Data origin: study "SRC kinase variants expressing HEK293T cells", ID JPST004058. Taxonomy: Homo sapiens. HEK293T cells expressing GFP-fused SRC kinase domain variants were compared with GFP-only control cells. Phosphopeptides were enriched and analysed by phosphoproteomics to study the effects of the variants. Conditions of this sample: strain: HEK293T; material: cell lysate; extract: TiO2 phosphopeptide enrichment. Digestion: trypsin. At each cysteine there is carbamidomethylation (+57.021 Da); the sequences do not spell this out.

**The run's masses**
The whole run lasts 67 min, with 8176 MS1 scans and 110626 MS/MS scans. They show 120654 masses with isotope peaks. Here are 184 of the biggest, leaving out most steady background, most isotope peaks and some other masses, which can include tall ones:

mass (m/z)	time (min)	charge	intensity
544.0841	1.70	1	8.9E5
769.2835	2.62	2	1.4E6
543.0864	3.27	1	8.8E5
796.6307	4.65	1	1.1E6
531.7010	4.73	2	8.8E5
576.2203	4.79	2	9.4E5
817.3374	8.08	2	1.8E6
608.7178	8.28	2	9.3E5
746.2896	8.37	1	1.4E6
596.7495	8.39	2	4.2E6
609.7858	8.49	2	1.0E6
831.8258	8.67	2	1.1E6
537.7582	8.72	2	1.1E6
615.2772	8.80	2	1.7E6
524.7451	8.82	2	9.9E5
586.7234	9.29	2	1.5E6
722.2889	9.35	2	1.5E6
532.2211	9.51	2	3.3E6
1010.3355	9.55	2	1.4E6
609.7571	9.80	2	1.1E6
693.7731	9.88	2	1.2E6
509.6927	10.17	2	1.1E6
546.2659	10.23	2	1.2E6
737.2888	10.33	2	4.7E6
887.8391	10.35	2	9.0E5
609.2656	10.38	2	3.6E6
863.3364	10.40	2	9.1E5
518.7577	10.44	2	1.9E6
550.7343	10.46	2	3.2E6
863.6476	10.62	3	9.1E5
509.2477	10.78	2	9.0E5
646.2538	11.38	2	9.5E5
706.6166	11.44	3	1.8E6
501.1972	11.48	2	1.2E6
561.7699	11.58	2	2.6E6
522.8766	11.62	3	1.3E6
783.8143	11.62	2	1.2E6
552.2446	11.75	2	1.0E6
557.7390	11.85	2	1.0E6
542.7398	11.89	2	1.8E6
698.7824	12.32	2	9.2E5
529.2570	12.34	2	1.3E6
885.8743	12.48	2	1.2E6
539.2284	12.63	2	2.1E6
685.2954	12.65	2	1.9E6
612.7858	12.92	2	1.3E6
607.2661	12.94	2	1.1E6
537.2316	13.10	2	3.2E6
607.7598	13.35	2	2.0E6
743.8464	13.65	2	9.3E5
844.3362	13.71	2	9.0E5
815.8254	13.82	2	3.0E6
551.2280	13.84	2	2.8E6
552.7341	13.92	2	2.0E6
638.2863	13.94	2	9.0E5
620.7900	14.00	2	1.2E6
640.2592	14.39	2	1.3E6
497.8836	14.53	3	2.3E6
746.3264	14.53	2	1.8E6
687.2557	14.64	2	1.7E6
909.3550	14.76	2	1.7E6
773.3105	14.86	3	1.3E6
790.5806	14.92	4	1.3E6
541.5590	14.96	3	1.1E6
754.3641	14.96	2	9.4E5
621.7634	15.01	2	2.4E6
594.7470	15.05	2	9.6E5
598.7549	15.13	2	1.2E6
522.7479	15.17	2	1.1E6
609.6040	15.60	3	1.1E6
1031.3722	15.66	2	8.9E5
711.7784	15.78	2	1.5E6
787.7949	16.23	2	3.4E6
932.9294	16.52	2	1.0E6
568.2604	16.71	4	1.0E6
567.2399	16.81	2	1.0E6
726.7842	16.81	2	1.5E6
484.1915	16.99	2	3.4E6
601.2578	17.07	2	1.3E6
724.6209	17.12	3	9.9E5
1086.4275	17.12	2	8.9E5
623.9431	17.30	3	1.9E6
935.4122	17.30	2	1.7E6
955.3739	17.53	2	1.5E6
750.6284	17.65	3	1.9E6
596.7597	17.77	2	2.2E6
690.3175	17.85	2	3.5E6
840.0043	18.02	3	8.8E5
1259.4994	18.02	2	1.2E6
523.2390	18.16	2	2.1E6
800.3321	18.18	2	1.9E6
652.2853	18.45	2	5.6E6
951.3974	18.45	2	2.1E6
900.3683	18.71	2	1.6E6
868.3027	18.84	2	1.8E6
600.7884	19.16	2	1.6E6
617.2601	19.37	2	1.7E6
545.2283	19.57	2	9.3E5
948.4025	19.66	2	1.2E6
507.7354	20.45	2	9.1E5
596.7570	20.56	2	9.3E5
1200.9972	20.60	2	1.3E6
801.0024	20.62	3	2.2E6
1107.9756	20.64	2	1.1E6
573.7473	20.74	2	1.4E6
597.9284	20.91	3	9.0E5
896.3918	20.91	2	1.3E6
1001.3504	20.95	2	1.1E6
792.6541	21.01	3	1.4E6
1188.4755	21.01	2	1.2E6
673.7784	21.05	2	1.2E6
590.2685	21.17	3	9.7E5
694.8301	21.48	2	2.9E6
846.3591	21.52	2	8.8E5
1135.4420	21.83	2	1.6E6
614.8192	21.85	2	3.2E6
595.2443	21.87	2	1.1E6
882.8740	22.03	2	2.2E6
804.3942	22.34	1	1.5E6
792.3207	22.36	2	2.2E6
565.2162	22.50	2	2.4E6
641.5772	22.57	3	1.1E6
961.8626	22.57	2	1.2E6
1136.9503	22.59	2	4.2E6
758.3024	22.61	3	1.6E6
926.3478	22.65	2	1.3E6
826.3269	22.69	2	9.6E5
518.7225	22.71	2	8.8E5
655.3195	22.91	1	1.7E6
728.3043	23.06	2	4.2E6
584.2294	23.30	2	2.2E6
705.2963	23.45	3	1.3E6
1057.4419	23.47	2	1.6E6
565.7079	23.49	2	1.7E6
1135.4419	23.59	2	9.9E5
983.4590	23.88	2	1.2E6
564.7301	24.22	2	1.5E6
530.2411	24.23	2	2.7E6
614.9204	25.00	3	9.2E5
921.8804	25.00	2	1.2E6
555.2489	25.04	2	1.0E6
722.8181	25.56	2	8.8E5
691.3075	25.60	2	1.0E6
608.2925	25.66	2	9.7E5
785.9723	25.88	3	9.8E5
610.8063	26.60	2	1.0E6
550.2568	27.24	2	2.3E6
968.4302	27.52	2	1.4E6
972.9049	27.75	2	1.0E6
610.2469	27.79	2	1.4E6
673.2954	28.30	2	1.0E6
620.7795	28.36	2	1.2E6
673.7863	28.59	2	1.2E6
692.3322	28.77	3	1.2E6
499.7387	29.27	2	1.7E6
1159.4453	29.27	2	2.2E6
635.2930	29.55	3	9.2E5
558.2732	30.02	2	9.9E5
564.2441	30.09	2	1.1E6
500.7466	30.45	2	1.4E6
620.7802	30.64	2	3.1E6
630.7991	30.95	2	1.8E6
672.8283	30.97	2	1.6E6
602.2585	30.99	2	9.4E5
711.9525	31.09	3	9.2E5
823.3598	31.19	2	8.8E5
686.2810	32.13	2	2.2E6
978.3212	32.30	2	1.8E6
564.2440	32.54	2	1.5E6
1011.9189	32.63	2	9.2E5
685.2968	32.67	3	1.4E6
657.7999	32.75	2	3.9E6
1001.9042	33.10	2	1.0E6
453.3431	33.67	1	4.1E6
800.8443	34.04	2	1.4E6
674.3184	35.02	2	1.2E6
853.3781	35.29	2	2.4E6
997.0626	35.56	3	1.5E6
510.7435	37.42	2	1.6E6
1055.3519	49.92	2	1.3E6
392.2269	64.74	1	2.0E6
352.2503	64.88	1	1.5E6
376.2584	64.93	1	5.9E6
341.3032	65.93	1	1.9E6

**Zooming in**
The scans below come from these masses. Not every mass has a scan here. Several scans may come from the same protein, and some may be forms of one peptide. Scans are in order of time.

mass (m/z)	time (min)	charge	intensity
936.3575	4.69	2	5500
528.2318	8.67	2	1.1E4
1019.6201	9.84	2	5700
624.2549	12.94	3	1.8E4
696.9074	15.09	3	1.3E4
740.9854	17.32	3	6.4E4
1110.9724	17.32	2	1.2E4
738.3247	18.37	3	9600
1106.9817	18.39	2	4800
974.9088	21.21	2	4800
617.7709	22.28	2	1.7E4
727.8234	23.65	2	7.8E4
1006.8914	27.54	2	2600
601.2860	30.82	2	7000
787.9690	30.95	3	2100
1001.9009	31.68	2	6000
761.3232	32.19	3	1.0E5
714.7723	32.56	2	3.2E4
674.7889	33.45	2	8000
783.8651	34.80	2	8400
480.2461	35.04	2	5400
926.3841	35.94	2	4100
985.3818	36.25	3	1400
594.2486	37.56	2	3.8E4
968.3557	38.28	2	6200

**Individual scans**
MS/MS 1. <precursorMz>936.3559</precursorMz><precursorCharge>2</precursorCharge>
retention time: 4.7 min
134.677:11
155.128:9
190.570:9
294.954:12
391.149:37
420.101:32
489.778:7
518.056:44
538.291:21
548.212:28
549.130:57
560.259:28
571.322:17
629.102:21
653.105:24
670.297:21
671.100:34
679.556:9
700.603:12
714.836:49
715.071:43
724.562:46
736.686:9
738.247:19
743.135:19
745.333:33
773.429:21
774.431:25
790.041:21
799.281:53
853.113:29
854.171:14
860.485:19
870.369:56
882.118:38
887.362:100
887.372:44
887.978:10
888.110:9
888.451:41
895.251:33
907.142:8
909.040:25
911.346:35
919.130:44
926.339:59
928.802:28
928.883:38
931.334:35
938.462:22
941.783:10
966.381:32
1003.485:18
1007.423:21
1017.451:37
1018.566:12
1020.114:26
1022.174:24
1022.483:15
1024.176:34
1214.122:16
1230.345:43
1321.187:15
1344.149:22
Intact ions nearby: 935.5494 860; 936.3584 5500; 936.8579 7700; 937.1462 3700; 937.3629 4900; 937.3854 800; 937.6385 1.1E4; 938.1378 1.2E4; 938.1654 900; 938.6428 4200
Proposed peptide: not identified

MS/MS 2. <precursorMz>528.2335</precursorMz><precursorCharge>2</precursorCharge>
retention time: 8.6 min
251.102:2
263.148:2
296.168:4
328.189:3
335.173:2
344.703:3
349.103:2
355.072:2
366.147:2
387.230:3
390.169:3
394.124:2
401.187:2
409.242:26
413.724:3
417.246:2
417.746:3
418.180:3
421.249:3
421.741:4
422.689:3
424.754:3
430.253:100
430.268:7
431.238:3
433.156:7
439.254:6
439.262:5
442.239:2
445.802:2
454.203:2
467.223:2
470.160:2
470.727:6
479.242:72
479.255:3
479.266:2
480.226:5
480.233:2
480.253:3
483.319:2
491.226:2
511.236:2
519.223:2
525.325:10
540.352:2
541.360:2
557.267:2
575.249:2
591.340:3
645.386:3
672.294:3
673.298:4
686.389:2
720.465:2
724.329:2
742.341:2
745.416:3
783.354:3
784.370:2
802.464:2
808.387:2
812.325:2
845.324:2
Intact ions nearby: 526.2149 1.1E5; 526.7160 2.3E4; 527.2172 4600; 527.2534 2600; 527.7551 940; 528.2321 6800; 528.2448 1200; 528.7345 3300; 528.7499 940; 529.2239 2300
Proposed peptide: unassigned

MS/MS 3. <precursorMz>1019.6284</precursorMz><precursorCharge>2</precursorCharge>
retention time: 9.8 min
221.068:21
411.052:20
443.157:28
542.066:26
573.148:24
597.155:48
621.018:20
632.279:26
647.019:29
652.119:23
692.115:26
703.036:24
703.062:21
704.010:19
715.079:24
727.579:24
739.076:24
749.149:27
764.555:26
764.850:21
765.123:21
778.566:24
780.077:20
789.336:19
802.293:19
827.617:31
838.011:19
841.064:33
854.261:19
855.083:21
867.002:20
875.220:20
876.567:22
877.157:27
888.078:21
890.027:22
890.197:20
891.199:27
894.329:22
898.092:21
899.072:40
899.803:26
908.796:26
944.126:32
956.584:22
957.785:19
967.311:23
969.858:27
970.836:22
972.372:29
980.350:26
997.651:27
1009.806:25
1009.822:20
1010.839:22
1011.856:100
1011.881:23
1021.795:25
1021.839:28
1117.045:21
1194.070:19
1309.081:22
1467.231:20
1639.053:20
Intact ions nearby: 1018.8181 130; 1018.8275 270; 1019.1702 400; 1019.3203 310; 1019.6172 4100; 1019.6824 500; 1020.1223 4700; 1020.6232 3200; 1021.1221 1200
Proposed peptide: not identified

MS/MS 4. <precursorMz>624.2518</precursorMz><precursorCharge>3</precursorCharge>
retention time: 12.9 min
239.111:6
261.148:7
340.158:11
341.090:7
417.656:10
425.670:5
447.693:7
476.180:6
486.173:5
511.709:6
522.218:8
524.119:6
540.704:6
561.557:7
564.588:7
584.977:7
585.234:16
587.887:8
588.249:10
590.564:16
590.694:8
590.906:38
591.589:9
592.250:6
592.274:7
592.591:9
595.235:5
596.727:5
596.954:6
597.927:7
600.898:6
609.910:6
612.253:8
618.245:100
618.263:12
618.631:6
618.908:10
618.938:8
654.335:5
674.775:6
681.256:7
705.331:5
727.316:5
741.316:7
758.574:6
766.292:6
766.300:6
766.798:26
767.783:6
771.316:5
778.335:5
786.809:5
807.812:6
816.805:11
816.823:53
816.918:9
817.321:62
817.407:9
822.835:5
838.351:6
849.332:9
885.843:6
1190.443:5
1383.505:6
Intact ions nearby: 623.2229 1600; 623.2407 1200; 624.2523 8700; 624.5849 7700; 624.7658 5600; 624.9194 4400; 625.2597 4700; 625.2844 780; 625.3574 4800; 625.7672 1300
Proposed peptide: THTGERPY(ph)PCAECGR (90%)
From: Zinc finger protein 771 (ZNF771, Q7L3S4)
Explained peaks:
592.250,y5
849.332,y7 +PC
766.292,y12^2+
816.823,y13^2+ +T
590.564,y14^3+ +H
239.111,b2 +TH
340.158,b3 +T
511.709,b8^2+
807.812,y13-18^2+
591.589,prec-98^3+
618.245,prec-18^3+
817.321,y13^2+ iso1

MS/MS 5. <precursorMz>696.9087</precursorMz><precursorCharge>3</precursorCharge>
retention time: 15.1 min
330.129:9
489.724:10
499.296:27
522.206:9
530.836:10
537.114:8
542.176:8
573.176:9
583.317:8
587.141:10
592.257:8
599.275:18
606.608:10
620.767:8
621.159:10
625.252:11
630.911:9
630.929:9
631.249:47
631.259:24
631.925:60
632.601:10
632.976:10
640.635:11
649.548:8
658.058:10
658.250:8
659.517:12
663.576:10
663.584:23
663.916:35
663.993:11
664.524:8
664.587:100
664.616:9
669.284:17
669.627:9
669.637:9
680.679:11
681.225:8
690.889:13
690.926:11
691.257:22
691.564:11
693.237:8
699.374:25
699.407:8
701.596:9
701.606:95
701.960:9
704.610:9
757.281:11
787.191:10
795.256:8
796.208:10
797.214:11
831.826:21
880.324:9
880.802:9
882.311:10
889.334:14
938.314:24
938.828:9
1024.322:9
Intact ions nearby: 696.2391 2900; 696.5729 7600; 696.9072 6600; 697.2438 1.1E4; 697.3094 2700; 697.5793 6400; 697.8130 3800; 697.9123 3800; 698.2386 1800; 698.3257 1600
Proposed peptide: S(ph)VCDT(ph)DIDELACNCTR (20%) or S(ph)VCDTDIDELACNCT(ph)R (15%) or anything else (65%)
Same sequence; the site is what is uncertain.
From: F-box/LRR-repeat protein 4 (FBXL4, Q9UKA2), if the peptide is right
Explained peaks (first sequence):
831.826,y13^2+
693.237,y5-17

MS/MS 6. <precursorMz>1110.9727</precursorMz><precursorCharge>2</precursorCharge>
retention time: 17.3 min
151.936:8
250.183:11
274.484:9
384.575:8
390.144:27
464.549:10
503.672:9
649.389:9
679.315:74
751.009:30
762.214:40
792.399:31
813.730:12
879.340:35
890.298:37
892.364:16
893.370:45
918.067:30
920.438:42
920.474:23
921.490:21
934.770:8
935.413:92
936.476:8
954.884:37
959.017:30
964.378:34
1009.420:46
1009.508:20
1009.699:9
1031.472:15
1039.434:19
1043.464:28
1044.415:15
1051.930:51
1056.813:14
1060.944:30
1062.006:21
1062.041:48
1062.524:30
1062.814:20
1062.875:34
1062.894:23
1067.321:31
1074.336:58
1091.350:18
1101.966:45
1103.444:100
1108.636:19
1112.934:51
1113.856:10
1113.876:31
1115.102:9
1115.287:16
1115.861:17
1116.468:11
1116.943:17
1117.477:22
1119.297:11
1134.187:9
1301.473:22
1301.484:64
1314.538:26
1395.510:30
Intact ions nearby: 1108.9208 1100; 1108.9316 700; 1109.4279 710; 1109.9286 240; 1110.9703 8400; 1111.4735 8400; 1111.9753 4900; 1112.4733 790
Proposed peptide: IHNAENIQPGEQKY(ph)EY(ph)K (90%)
From: Eukaryotic translation initiation factor 4 gamma 1 (EIF4G1, Q04637)
Explained peaks:
390.144,y2 +Y(ph)K
762.214,y4 +Y(ph)E
890.298,y5 +K
1301.484,y9
893.370,y13^2+
679.315,b6
792.399,b7 +I
1101.966,prec-18^2+

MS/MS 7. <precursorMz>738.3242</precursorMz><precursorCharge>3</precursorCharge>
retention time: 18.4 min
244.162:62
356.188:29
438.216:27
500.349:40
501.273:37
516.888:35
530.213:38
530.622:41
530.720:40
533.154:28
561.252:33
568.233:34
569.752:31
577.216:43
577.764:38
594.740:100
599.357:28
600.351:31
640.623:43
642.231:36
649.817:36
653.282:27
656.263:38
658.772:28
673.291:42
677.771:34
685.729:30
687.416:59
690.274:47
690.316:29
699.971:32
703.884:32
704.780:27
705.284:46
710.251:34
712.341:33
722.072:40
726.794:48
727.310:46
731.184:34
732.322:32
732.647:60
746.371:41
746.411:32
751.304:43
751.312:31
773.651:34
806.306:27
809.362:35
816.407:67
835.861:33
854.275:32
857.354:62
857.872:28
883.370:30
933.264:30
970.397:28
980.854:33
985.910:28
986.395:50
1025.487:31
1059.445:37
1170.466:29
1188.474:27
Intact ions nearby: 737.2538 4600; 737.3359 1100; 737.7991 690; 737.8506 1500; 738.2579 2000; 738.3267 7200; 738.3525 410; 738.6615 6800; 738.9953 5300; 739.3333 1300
Proposed peptide: IKEEPDNAQEY(ph)GCVQQPK (99%)
From: Zinc finger MYM-type protein 6 (ZMYM6, O95789)
Explained peaks:
244.162,y2 +PK
599.357,y5 +VQQ
816.407,y7 +GC
1059.445,y8 +Y(ph)
530.213,y8^2+
1188.474,y9 +E
594.740,y9^2+
658.772,y10^2+ +Q
751.312,y12^2+ +NA
986.395,y16^2+
712.341,b6
1025.487,b9 +NAQ
577.764,b10^2+ +E
857.354,b14^2+
1170.466,y9-18
809.362,b7-17
690.274,b11-18^2+
732.322,prec-18^3+
732.647,prec-17^3+

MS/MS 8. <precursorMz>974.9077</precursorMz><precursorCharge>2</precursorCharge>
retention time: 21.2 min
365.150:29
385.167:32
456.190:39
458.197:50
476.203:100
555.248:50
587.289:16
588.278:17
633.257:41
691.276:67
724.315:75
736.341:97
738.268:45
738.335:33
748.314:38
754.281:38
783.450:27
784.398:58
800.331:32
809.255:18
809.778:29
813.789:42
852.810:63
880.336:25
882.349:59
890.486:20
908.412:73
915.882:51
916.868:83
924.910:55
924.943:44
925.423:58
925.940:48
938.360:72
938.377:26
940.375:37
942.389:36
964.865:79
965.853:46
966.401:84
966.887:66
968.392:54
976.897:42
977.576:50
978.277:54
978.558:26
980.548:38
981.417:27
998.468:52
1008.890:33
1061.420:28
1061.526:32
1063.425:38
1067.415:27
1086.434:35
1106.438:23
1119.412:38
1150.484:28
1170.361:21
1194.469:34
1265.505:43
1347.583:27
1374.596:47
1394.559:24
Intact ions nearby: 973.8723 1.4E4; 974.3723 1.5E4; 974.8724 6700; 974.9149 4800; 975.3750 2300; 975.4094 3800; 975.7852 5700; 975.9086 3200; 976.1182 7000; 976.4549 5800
Proposed peptide: SGHSSVEDAQATM(ox)ELY(ph)K (90%)
From: Interferon-stimulated 20 kDa exonuclease-like 2 (ISG20L2, Q9H9L3)
Explained peaks:
880.336,y6
1150.484,y9 +AQA
1265.505,y10 +D
633.257,y10^2+
1394.559,y11 +E
456.190,b5
555.248,b6 +V
1061.420,y8-18
966.401,prec-17^2+

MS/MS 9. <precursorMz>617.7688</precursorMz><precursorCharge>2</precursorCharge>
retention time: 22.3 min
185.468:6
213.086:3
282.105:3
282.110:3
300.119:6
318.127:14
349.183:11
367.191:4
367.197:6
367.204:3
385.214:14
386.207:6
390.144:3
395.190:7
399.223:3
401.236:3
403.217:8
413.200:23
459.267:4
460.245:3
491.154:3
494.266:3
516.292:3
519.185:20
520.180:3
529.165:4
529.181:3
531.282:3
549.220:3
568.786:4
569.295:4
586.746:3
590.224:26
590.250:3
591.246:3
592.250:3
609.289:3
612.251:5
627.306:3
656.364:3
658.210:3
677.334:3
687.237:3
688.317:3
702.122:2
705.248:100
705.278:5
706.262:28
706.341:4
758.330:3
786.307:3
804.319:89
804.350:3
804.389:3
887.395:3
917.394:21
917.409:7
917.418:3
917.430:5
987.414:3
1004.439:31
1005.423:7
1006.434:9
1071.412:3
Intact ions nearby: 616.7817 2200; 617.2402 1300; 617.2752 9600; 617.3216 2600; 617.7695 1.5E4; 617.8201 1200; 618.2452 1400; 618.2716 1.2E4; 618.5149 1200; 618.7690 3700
Proposed peptide: ETSLVDAY(ph)EK (99%)
From: Dihydropyrimidinase-related protein 5 (DPYSL5, Q9BPU6)
Explained peaks:
519.185,y3 +Y(ph)EK
590.224,y4 +A
705.248,y5 +D
804.319,y6 +V
917.394,y7 +L
1004.439,y8 +S
318.127,b3 +ETS
687.237,y5-18
786.307,y6-18
987.414,y8-17
213.086,b2-18
300.119,b3-18
413.200,b4-18
627.306,b6-18
568.786,prec-98^2+
399.223,LVDA internal
401.236,TSLV internal

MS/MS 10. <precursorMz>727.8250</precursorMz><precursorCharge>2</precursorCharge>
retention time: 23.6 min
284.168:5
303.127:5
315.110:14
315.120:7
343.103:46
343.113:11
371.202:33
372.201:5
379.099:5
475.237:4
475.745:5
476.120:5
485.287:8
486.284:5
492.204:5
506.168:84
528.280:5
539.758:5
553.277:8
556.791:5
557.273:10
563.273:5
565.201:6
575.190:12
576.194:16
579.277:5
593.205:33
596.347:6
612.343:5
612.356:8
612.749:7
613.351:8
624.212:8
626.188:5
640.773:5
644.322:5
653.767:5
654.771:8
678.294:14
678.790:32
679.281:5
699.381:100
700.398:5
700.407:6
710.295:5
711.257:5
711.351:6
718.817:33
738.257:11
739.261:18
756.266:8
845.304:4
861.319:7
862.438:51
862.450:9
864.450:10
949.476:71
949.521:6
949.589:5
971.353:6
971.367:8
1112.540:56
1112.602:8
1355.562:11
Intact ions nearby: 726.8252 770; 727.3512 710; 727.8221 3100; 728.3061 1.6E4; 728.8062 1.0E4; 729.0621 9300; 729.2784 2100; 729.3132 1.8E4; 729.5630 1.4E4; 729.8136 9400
Proposed peptide: VY(ph)YSYSQISHK (99%)
From: Tuftelin-interacting protein 11 (TFIP11, Q9UBB9)
Explained peaks:
284.168,y2 +HK
371.202,y3 +S
612.343,y5 +QI
699.381,y6 +S
862.438,y7 +Y
949.476,y8 +S
475.237,y8^2+
1112.540,y9 +Y
1355.562,y10 +Y(ph)
678.294,y10^2+
343.103,b2 +VY(ph)
506.168,b3 +Y
593.205,b4 +S
756.266,b5 +Y
971.353,b7 +SQ
654.771,b10^2+ +ISH
575.190,b4-18
738.257,b5-18
315.110,a2
565.201,a4
718.817,prec-18^2+

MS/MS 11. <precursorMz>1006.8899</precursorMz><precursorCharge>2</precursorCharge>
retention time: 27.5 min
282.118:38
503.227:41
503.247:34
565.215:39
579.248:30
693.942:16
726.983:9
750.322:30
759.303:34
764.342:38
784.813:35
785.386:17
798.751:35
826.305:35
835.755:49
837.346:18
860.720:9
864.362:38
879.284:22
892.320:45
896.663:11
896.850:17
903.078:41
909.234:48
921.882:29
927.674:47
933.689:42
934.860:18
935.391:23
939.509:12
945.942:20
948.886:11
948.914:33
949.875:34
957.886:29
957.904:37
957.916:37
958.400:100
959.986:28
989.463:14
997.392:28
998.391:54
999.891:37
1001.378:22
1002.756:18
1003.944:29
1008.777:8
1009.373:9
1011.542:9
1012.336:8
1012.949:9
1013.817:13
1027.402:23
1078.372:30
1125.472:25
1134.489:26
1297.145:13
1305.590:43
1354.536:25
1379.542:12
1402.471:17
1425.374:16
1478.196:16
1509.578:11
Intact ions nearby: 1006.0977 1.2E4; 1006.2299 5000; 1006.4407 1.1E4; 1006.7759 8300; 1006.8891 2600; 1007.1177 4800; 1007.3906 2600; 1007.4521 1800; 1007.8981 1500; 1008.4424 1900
Proposed peptide: SGHSS(ph)VEDAQATMELY(ph)K (50%) or SGHS(ph)SVEDAQATMELY(ph)K (40%)
Same sequence; the site is what is uncertain.
From: Interferon-stimulated 20 kDa exonuclease-like 2 (ISG20L2, Q9H9L3)
Explained peaks (first sequence):
503.227,y3 +LY(ph)K
864.362,y6 +TME
935.391,y7 +A
1134.489,y9 +AQ
934.860,y15^2+
282.118,b3 +SGH
879.284,b8
1078.372,b10 +AQ
957.904,prec-98^2+

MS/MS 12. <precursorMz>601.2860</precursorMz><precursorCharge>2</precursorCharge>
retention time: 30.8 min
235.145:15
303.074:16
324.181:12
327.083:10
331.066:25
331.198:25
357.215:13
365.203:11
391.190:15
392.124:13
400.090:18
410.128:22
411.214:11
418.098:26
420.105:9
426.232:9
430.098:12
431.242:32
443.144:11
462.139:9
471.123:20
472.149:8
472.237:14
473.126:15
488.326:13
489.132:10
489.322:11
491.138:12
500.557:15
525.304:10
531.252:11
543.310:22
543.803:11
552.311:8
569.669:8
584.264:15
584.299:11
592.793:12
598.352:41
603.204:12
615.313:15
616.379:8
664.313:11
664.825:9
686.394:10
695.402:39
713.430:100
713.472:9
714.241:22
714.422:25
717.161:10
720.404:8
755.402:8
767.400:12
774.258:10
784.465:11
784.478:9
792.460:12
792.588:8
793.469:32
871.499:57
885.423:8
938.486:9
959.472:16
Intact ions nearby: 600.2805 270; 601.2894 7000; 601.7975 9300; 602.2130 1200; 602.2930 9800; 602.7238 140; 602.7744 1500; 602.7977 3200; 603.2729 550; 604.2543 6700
Proposed peptide: SY(ph)SAPQSLLR (99%)
From: Zinc finger protein 865 (ZNF865, P0CJ78)
Explained peaks:
488.326,y4
616.379,y5 +Q
713.430,y6 +P
357.215,y6^2+
784.465,y7 +A
871.499,y8 +S
331.066,b2 +SY(ph)
418.098,b3 +S
489.132,b4 +A
714.241,b6 +PQ
598.352,y5-18
400.090,b3-18
471.123,b4-18
303.074,a2
426.232,PQSL internal

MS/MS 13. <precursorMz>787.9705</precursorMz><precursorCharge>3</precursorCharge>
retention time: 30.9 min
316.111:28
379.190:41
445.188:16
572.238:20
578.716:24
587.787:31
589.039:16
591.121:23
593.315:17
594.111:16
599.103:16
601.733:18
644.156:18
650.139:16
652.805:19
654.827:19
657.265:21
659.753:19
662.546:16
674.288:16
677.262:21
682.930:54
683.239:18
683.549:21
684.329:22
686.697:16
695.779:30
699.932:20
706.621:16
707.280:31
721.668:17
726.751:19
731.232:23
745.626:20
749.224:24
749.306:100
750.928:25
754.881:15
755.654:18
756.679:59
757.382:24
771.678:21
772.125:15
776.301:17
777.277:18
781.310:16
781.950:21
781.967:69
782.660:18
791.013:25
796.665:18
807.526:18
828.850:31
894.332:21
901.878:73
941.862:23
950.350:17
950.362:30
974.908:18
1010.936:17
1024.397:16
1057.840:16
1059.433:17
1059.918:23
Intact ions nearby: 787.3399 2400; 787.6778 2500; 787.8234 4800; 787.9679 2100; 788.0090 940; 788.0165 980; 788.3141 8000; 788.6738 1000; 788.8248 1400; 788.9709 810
Proposed peptide: EDAFY(ph)S(ph)WESSKDPAEQQGK (60%) or EDAFY(ph)SWES(ph)SKDPAEQQGK (15%) or EDAFY(ph)SWESS(ph)KDPAEQQGK (10%) or anything else (15%)
Same sequence; the site is what is uncertain.
From: Eukaryotic translation initiation factor 4 gamma 1 (EIF4G1, Q04637)
Explained peaks (first sequence):
757.382,y7
379.190,y7^2+
587.787,y11^2+
828.850,y14^2+ +S(ph)WE
950.362,y15^2+ +Y(ph)
682.930,y16^3+ +F
1059.433,y17^2+ +A
316.111,b3 +EDA
941.862,y15-17^2+
974.908,y16-98^2+
781.967,prec-18^3+

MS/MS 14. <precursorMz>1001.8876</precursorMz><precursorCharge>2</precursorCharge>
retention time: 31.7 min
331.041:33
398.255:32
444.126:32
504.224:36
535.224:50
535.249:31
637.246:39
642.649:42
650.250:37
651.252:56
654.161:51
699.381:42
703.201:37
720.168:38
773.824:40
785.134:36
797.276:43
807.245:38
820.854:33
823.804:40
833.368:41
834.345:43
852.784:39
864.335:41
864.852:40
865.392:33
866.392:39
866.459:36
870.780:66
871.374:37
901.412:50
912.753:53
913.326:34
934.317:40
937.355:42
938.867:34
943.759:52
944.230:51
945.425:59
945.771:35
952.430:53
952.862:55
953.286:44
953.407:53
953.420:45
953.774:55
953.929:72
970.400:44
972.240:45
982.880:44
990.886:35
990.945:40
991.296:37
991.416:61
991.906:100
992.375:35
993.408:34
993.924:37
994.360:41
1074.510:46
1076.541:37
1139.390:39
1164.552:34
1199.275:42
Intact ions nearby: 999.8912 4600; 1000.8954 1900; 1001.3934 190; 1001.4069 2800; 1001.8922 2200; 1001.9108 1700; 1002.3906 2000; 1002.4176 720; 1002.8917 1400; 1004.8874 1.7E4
Proposed peptide: M(ox)QPDCS(ph)NPLTLDECAR (85%) or anything else (15%)
From: Tuftelin-interacting protein 11 (TFIP11, Q9UBB9)
Explained peaks:
535.224,y4
650.250,y5 +D
1074.510,y9
864.335,y14^2+
1139.390,b9

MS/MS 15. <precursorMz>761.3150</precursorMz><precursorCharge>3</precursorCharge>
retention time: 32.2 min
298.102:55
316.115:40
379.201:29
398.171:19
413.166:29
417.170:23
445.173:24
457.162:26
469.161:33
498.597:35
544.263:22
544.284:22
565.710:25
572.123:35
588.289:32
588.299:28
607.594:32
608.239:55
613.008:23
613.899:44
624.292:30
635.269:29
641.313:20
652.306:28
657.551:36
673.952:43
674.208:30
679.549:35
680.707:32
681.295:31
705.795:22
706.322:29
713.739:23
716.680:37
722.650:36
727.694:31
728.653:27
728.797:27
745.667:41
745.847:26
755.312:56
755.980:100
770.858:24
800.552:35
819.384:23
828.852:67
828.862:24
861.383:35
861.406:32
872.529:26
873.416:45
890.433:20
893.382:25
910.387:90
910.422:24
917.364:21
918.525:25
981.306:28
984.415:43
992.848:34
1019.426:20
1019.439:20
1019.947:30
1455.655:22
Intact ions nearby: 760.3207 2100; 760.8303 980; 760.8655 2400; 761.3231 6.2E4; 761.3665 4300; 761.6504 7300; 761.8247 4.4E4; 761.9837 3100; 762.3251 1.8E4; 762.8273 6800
Proposed peptide: EDAFYSWES(ph)SKDPAEQQGK (35%) or EDAFYSWESS(ph)KDPAEQQGK (20%) or EDAFYS(ph)WESSKDPAEQQGK (20%) or EDAFY(ph)SWESSKDPAEQQGK (10%)
Same sequence; the site is what is uncertain.
From: Eukaryotic translation initiation factor 4 gamma 1 (EIF4G1, Q04637)
Explained peaks (first sequence):
379.201,y7^2+
828.852,y14^2+
910.387,y15^2+ +Y
1019.439,y17^2+ +AF
316.115,b3 +EDA
861.383,y15-98^2+
298.102,b3-18
445.173,b4-18
608.239,b5-18
1019.426,b18-98^2+
728.653,prec-98^3+
755.312,prec-18^3+
398.171,FYS internal
413.166,DPAE internal
1019.947,y17^2+ iso1

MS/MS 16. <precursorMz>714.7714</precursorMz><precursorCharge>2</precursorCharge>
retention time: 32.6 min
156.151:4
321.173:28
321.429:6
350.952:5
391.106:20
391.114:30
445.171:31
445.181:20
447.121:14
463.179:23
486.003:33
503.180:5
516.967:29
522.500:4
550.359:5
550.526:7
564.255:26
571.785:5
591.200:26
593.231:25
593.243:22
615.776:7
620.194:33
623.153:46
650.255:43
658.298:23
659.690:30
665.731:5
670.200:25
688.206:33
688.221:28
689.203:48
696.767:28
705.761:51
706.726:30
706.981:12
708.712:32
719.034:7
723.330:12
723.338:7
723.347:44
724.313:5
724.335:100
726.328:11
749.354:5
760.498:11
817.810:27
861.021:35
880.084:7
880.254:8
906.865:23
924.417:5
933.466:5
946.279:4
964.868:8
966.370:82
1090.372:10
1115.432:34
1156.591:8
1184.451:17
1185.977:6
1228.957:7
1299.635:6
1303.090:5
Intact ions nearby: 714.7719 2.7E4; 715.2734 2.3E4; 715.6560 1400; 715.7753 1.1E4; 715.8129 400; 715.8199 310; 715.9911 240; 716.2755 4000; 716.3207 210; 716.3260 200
Proposed peptide: EDAFY(ph)SWESSK (85%) or anything else (15%)
From: Eukaryotic translation initiation factor 4 gamma 1 (EIF4G1, Q04637)
Explained peaks:
321.173,y3 +SSK
723.330,y6 +SWE
966.370,y7 +Y(ph)
1184.451,y9 +AF
650.255,y10^2+ +D
463.179,b4
445.171,b4-18
688.206,b5-18
1090.372,b8-18
705.761,prec-18^2+

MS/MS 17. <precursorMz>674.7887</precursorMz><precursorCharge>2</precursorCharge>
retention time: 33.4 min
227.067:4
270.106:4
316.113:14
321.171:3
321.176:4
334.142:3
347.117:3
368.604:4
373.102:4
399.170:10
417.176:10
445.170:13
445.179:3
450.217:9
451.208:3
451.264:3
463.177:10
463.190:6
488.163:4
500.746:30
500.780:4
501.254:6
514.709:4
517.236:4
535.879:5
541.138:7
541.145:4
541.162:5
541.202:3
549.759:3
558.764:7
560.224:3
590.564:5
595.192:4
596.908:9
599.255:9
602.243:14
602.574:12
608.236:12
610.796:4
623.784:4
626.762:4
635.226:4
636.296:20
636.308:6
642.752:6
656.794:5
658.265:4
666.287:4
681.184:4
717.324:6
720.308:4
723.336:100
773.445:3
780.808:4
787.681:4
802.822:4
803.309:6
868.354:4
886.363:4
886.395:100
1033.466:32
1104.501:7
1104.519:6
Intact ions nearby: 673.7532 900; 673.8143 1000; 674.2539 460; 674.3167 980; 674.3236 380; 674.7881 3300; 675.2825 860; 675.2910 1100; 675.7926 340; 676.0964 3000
Compared with scan 16, this peptide measures about 79.97 Da lighter. Shared peaks include that scan's b4, y3 and y6. Moved by the same mass: scan 16's y7 to 886.395, y9 to 1104.501.
Proposed peptide: EDAFYSWESSK (99%)
From: Eukaryotic translation initiation factor 4 gamma 1 (EIF4G1, Q04637)
Explained peaks:
321.176,y3 +SSK
450.217,y4 +E
636.296,y5 +W
723.336,y6 +S
886.395,y7 +Y
1033.466,y8 +F
517.236,y8^2+
1104.501,y9 +A
316.113,b3 +EDA
463.177,b4 +F
227.067,b2-18
445.170,b4-18
608.236,b5-18
666.287,prec-17^2+
334.142,DAF internal

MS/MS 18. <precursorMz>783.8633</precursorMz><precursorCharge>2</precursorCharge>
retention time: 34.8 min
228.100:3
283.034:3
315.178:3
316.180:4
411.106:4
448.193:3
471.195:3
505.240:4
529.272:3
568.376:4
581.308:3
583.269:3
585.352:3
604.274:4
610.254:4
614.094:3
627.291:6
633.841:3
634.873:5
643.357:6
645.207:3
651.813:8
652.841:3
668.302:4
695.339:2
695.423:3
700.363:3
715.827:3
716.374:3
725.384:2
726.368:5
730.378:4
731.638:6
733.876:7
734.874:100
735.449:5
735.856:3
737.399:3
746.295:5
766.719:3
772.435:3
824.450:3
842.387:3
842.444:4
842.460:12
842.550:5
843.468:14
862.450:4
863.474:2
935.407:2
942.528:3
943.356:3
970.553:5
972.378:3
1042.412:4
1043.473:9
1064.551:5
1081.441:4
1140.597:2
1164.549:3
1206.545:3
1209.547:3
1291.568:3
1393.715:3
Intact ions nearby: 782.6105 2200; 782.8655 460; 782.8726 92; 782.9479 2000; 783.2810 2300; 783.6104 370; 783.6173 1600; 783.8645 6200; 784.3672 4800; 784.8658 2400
Proposed peptide: S(ph)DQWKPLNLEEK (99%)
From: Eukaryotic translation initiation factor 4 gamma 1 (EIF4G1, Q04637)
Explained peaks:
842.460,y7
970.553,y8 +K
700.363,y11^2+ +DQW
283.034,b2 +S(ph)D
935.407,b7
1291.568,b10 +NLE
824.450,y7-18
633.841,y10-18^2+
627.291,b5-98
1064.551,b9-98
734.874,prec-98^2+

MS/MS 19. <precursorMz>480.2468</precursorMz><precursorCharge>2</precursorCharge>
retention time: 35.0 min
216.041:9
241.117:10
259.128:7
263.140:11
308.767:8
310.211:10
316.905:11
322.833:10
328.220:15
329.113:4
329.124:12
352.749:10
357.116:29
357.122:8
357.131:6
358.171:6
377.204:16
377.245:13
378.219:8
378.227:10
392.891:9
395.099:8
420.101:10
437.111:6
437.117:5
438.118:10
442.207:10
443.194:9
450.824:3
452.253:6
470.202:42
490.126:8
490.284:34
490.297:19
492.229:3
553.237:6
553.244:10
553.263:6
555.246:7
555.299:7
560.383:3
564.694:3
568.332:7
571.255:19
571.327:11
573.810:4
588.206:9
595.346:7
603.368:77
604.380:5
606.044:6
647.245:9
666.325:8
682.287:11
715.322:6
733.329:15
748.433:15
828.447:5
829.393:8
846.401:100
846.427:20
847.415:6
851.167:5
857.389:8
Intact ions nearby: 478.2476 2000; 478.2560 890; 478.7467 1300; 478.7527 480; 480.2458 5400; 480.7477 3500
Proposed peptide: LY(ph)LLTEK (95%)
From: Thiopurine S-methyltransferase (TPMT, P51580)
Explained peaks:
377.204,y3 +TEK
490.284,y4 +L
603.368,y5 +L
846.401,y6 +Y(ph)
357.122,b2 +LY(ph)
470.202,b3 +L
259.128,y2-17
666.325,b5-18
329.124,a2
442.207,a3
310.211,LLT-18 internal
328.220,LLT internal
571.255,Y(ph)LLT internal
216.041,Imm-Y(ph)

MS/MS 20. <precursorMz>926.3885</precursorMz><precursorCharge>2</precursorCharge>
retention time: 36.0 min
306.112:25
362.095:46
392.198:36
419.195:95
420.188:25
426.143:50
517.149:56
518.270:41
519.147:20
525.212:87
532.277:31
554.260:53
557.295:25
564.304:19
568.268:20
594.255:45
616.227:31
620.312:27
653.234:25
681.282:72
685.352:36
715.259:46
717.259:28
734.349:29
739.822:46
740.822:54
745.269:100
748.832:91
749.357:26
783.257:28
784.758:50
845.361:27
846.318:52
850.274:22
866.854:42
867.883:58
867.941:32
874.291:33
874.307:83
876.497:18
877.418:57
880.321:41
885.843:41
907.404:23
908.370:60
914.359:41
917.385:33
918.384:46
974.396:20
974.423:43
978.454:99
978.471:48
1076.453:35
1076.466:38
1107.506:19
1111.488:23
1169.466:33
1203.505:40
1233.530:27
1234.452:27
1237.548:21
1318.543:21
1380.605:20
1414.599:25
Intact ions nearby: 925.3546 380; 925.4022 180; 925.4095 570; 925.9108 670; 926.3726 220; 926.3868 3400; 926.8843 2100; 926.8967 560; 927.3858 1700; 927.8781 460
Proposed peptide: Y(ph)ICVEEPFDGTNTAR (90%)
From: Poly(A) RNA polymerase GLD2 (TENT2, Q6PIY7)
Explained peaks:
734.349,y7
978.471,y9 +PF
1107.506,y10 +E
554.260,y10^2+
517.149,b3 +Y(ph)IC
616.227,b4 +V
745.269,b5 +E
874.307,b6 +E
739.822,y13-17^2+
846.318,a6
877.418,prec-98^2+
917.385,prec-18^2+

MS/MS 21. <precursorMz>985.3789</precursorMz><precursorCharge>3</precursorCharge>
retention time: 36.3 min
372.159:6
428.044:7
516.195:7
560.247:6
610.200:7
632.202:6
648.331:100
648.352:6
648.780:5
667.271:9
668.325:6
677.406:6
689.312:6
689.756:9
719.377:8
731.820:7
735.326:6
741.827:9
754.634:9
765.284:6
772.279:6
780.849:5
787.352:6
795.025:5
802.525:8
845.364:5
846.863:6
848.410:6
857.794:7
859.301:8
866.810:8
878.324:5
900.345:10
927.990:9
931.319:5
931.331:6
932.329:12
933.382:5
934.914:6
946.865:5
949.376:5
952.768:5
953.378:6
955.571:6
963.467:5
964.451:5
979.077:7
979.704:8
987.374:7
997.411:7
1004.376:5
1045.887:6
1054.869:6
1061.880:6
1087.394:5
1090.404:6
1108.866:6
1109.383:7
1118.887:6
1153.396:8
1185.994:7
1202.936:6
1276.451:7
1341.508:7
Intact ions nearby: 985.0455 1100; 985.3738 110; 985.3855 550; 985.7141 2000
Proposed peptide: no confident match

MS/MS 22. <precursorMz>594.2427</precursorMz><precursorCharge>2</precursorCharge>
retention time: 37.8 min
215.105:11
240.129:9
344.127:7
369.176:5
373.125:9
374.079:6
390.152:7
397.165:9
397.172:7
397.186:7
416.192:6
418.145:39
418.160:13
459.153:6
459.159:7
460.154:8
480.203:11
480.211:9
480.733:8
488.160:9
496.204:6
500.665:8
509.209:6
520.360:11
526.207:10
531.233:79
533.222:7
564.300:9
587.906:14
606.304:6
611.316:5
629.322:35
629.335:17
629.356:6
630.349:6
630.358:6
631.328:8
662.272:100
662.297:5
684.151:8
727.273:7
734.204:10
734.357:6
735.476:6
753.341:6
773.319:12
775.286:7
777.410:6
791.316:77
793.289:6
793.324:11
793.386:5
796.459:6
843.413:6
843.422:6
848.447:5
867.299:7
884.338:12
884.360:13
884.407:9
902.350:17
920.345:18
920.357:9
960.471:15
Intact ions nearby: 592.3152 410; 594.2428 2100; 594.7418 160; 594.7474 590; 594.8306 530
Proposed peptide: (pyro)-QGVEEMLY(ph)R (99%)
From: Condensin-2 complex subunit G2 (NCAPG2, Q86XI2)
Explained peaks:
418.145,y2 +Y(ph)R
531.233,y3 +L
662.272,y4 +M
791.316,y5 +E
920.357,y6 +E
397.172,b4
526.207,b5 +E
902.350,y6-18
369.176,a4
488.160,MLY(ph) internal

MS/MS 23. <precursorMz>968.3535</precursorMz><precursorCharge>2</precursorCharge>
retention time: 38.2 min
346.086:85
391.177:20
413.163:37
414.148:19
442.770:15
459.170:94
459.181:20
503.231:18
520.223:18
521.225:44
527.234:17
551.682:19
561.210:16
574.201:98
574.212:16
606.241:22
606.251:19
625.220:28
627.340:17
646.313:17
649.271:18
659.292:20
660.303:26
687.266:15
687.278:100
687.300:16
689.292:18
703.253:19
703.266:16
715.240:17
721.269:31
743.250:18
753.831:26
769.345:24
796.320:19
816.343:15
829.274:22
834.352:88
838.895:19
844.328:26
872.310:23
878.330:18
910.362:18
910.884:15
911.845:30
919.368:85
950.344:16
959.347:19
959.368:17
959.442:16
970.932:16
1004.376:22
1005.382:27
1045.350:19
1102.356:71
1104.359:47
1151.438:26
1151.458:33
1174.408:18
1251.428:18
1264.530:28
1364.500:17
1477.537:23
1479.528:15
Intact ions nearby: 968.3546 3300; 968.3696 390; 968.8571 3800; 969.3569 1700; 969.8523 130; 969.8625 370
Proposed peptide: DDDIDLFGS(ph)DNEEEDK (99%)
From: Elongation factor 1-delta (EEF1D, P29692)
Explained peaks:
391.177,y3 +EDK
520.223,y4 +E
649.271,y5 +E
878.330,y7 +DN
1045.350,y8 +S(ph)
1102.356,y9 +G
551.682,y9^2+
625.220,y10^2+ +F
1477.537,y12 +DL
346.086,b3 +DDD
459.170,b4 +I
574.201,b5 +D
687.278,b6 +L
834.352,b7 +F
1004.376,y9-98
1151.458,y10-98
1264.530,y11-98
844.328,y14-18^2+
816.343,b7-18
659.292,a6
919.368,prec-98^2+
959.347,prec-18^2+
1005.382,y9-98 iso1

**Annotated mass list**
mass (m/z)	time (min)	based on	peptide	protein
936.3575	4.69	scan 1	unknown	-
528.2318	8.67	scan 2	unknown	-
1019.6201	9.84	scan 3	unknown	-
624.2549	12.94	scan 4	THTGERPY(ph)PCAECGR	ZNF771
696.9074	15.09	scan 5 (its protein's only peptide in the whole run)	S(ph)VCDT(ph)DIDELACNCTR (only a guess)	FBXL4, if the peptide is right (rests on one peptide)
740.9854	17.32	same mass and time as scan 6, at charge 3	IHNAENIQPGEQKY(ph)EY(ph)K	EIF4G1
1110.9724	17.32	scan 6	IHNAENIQPGEQKY(ph)EY(ph)K	EIF4G1
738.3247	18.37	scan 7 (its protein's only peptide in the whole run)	IKEEPDNAQEY(ph)GCVQQPK	ZMYM6 (rests on one peptide)
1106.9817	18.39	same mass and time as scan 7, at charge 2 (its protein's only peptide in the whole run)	IKEEPDNAQEY(ph)GCVQQPK	ZMYM6 (rests on one peptide)
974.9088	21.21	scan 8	SGHSSVEDAQATM(ox)ELY(ph)K	ISG20L2
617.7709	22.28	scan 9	ETSLVDAY(ph)EK	DPYSL5
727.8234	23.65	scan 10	VY(ph)YSYSQISHK	TFIP11
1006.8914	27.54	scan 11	SGHSS(ph)VEDAQATMELY(ph)K (site uncertain)	ISG20L2
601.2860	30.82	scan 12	SY(ph)SAPQSLLR	ZNF865
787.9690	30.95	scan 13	EDAFY(ph)S(ph)WESSKDPAEQQGK (site uncertain)	EIF4G1
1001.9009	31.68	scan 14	M(ox)QPDCS(ph)NPLTLDECAR	TFIP11
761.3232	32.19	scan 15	EDAFYSWES(ph)SKDPAEQQGK (site uncertain)	EIF4G1
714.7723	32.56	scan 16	EDAFY(ph)SWESSK	EIF4G1
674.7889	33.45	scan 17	EDAFYSWESSK	EIF4G1
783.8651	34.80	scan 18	S(ph)DQWKPLNLEEK	EIF4G1
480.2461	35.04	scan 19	LY(ph)LLTEK	TPMT
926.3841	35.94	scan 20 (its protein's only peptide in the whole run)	Y(ph)ICVEEPFDGTNTAR	TENT2 (rests on one peptide)
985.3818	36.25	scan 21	unknown	-
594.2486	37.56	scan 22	(pyro)-QGVEEMLY(ph)R	NCAPG2
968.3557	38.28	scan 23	DDDIDLFGS(ph)DNEEEDK	EEF1D

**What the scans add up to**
- Scans 6, 13, 15, 16, 17 and 18: 4 peptides of Eukaryotic translation initiation factor 4 gamma 1 (EIF4G1, Q04637). These scans cover residues 581-609 and 1557-1575 of its 1599 residues.
- Scans 10 and 14: 2 peptides of Tuftelin-interacting protein 11 (TFIP11, Q9UBB9). These scans cover residues 278-288 and 387-402 of its 837 residues.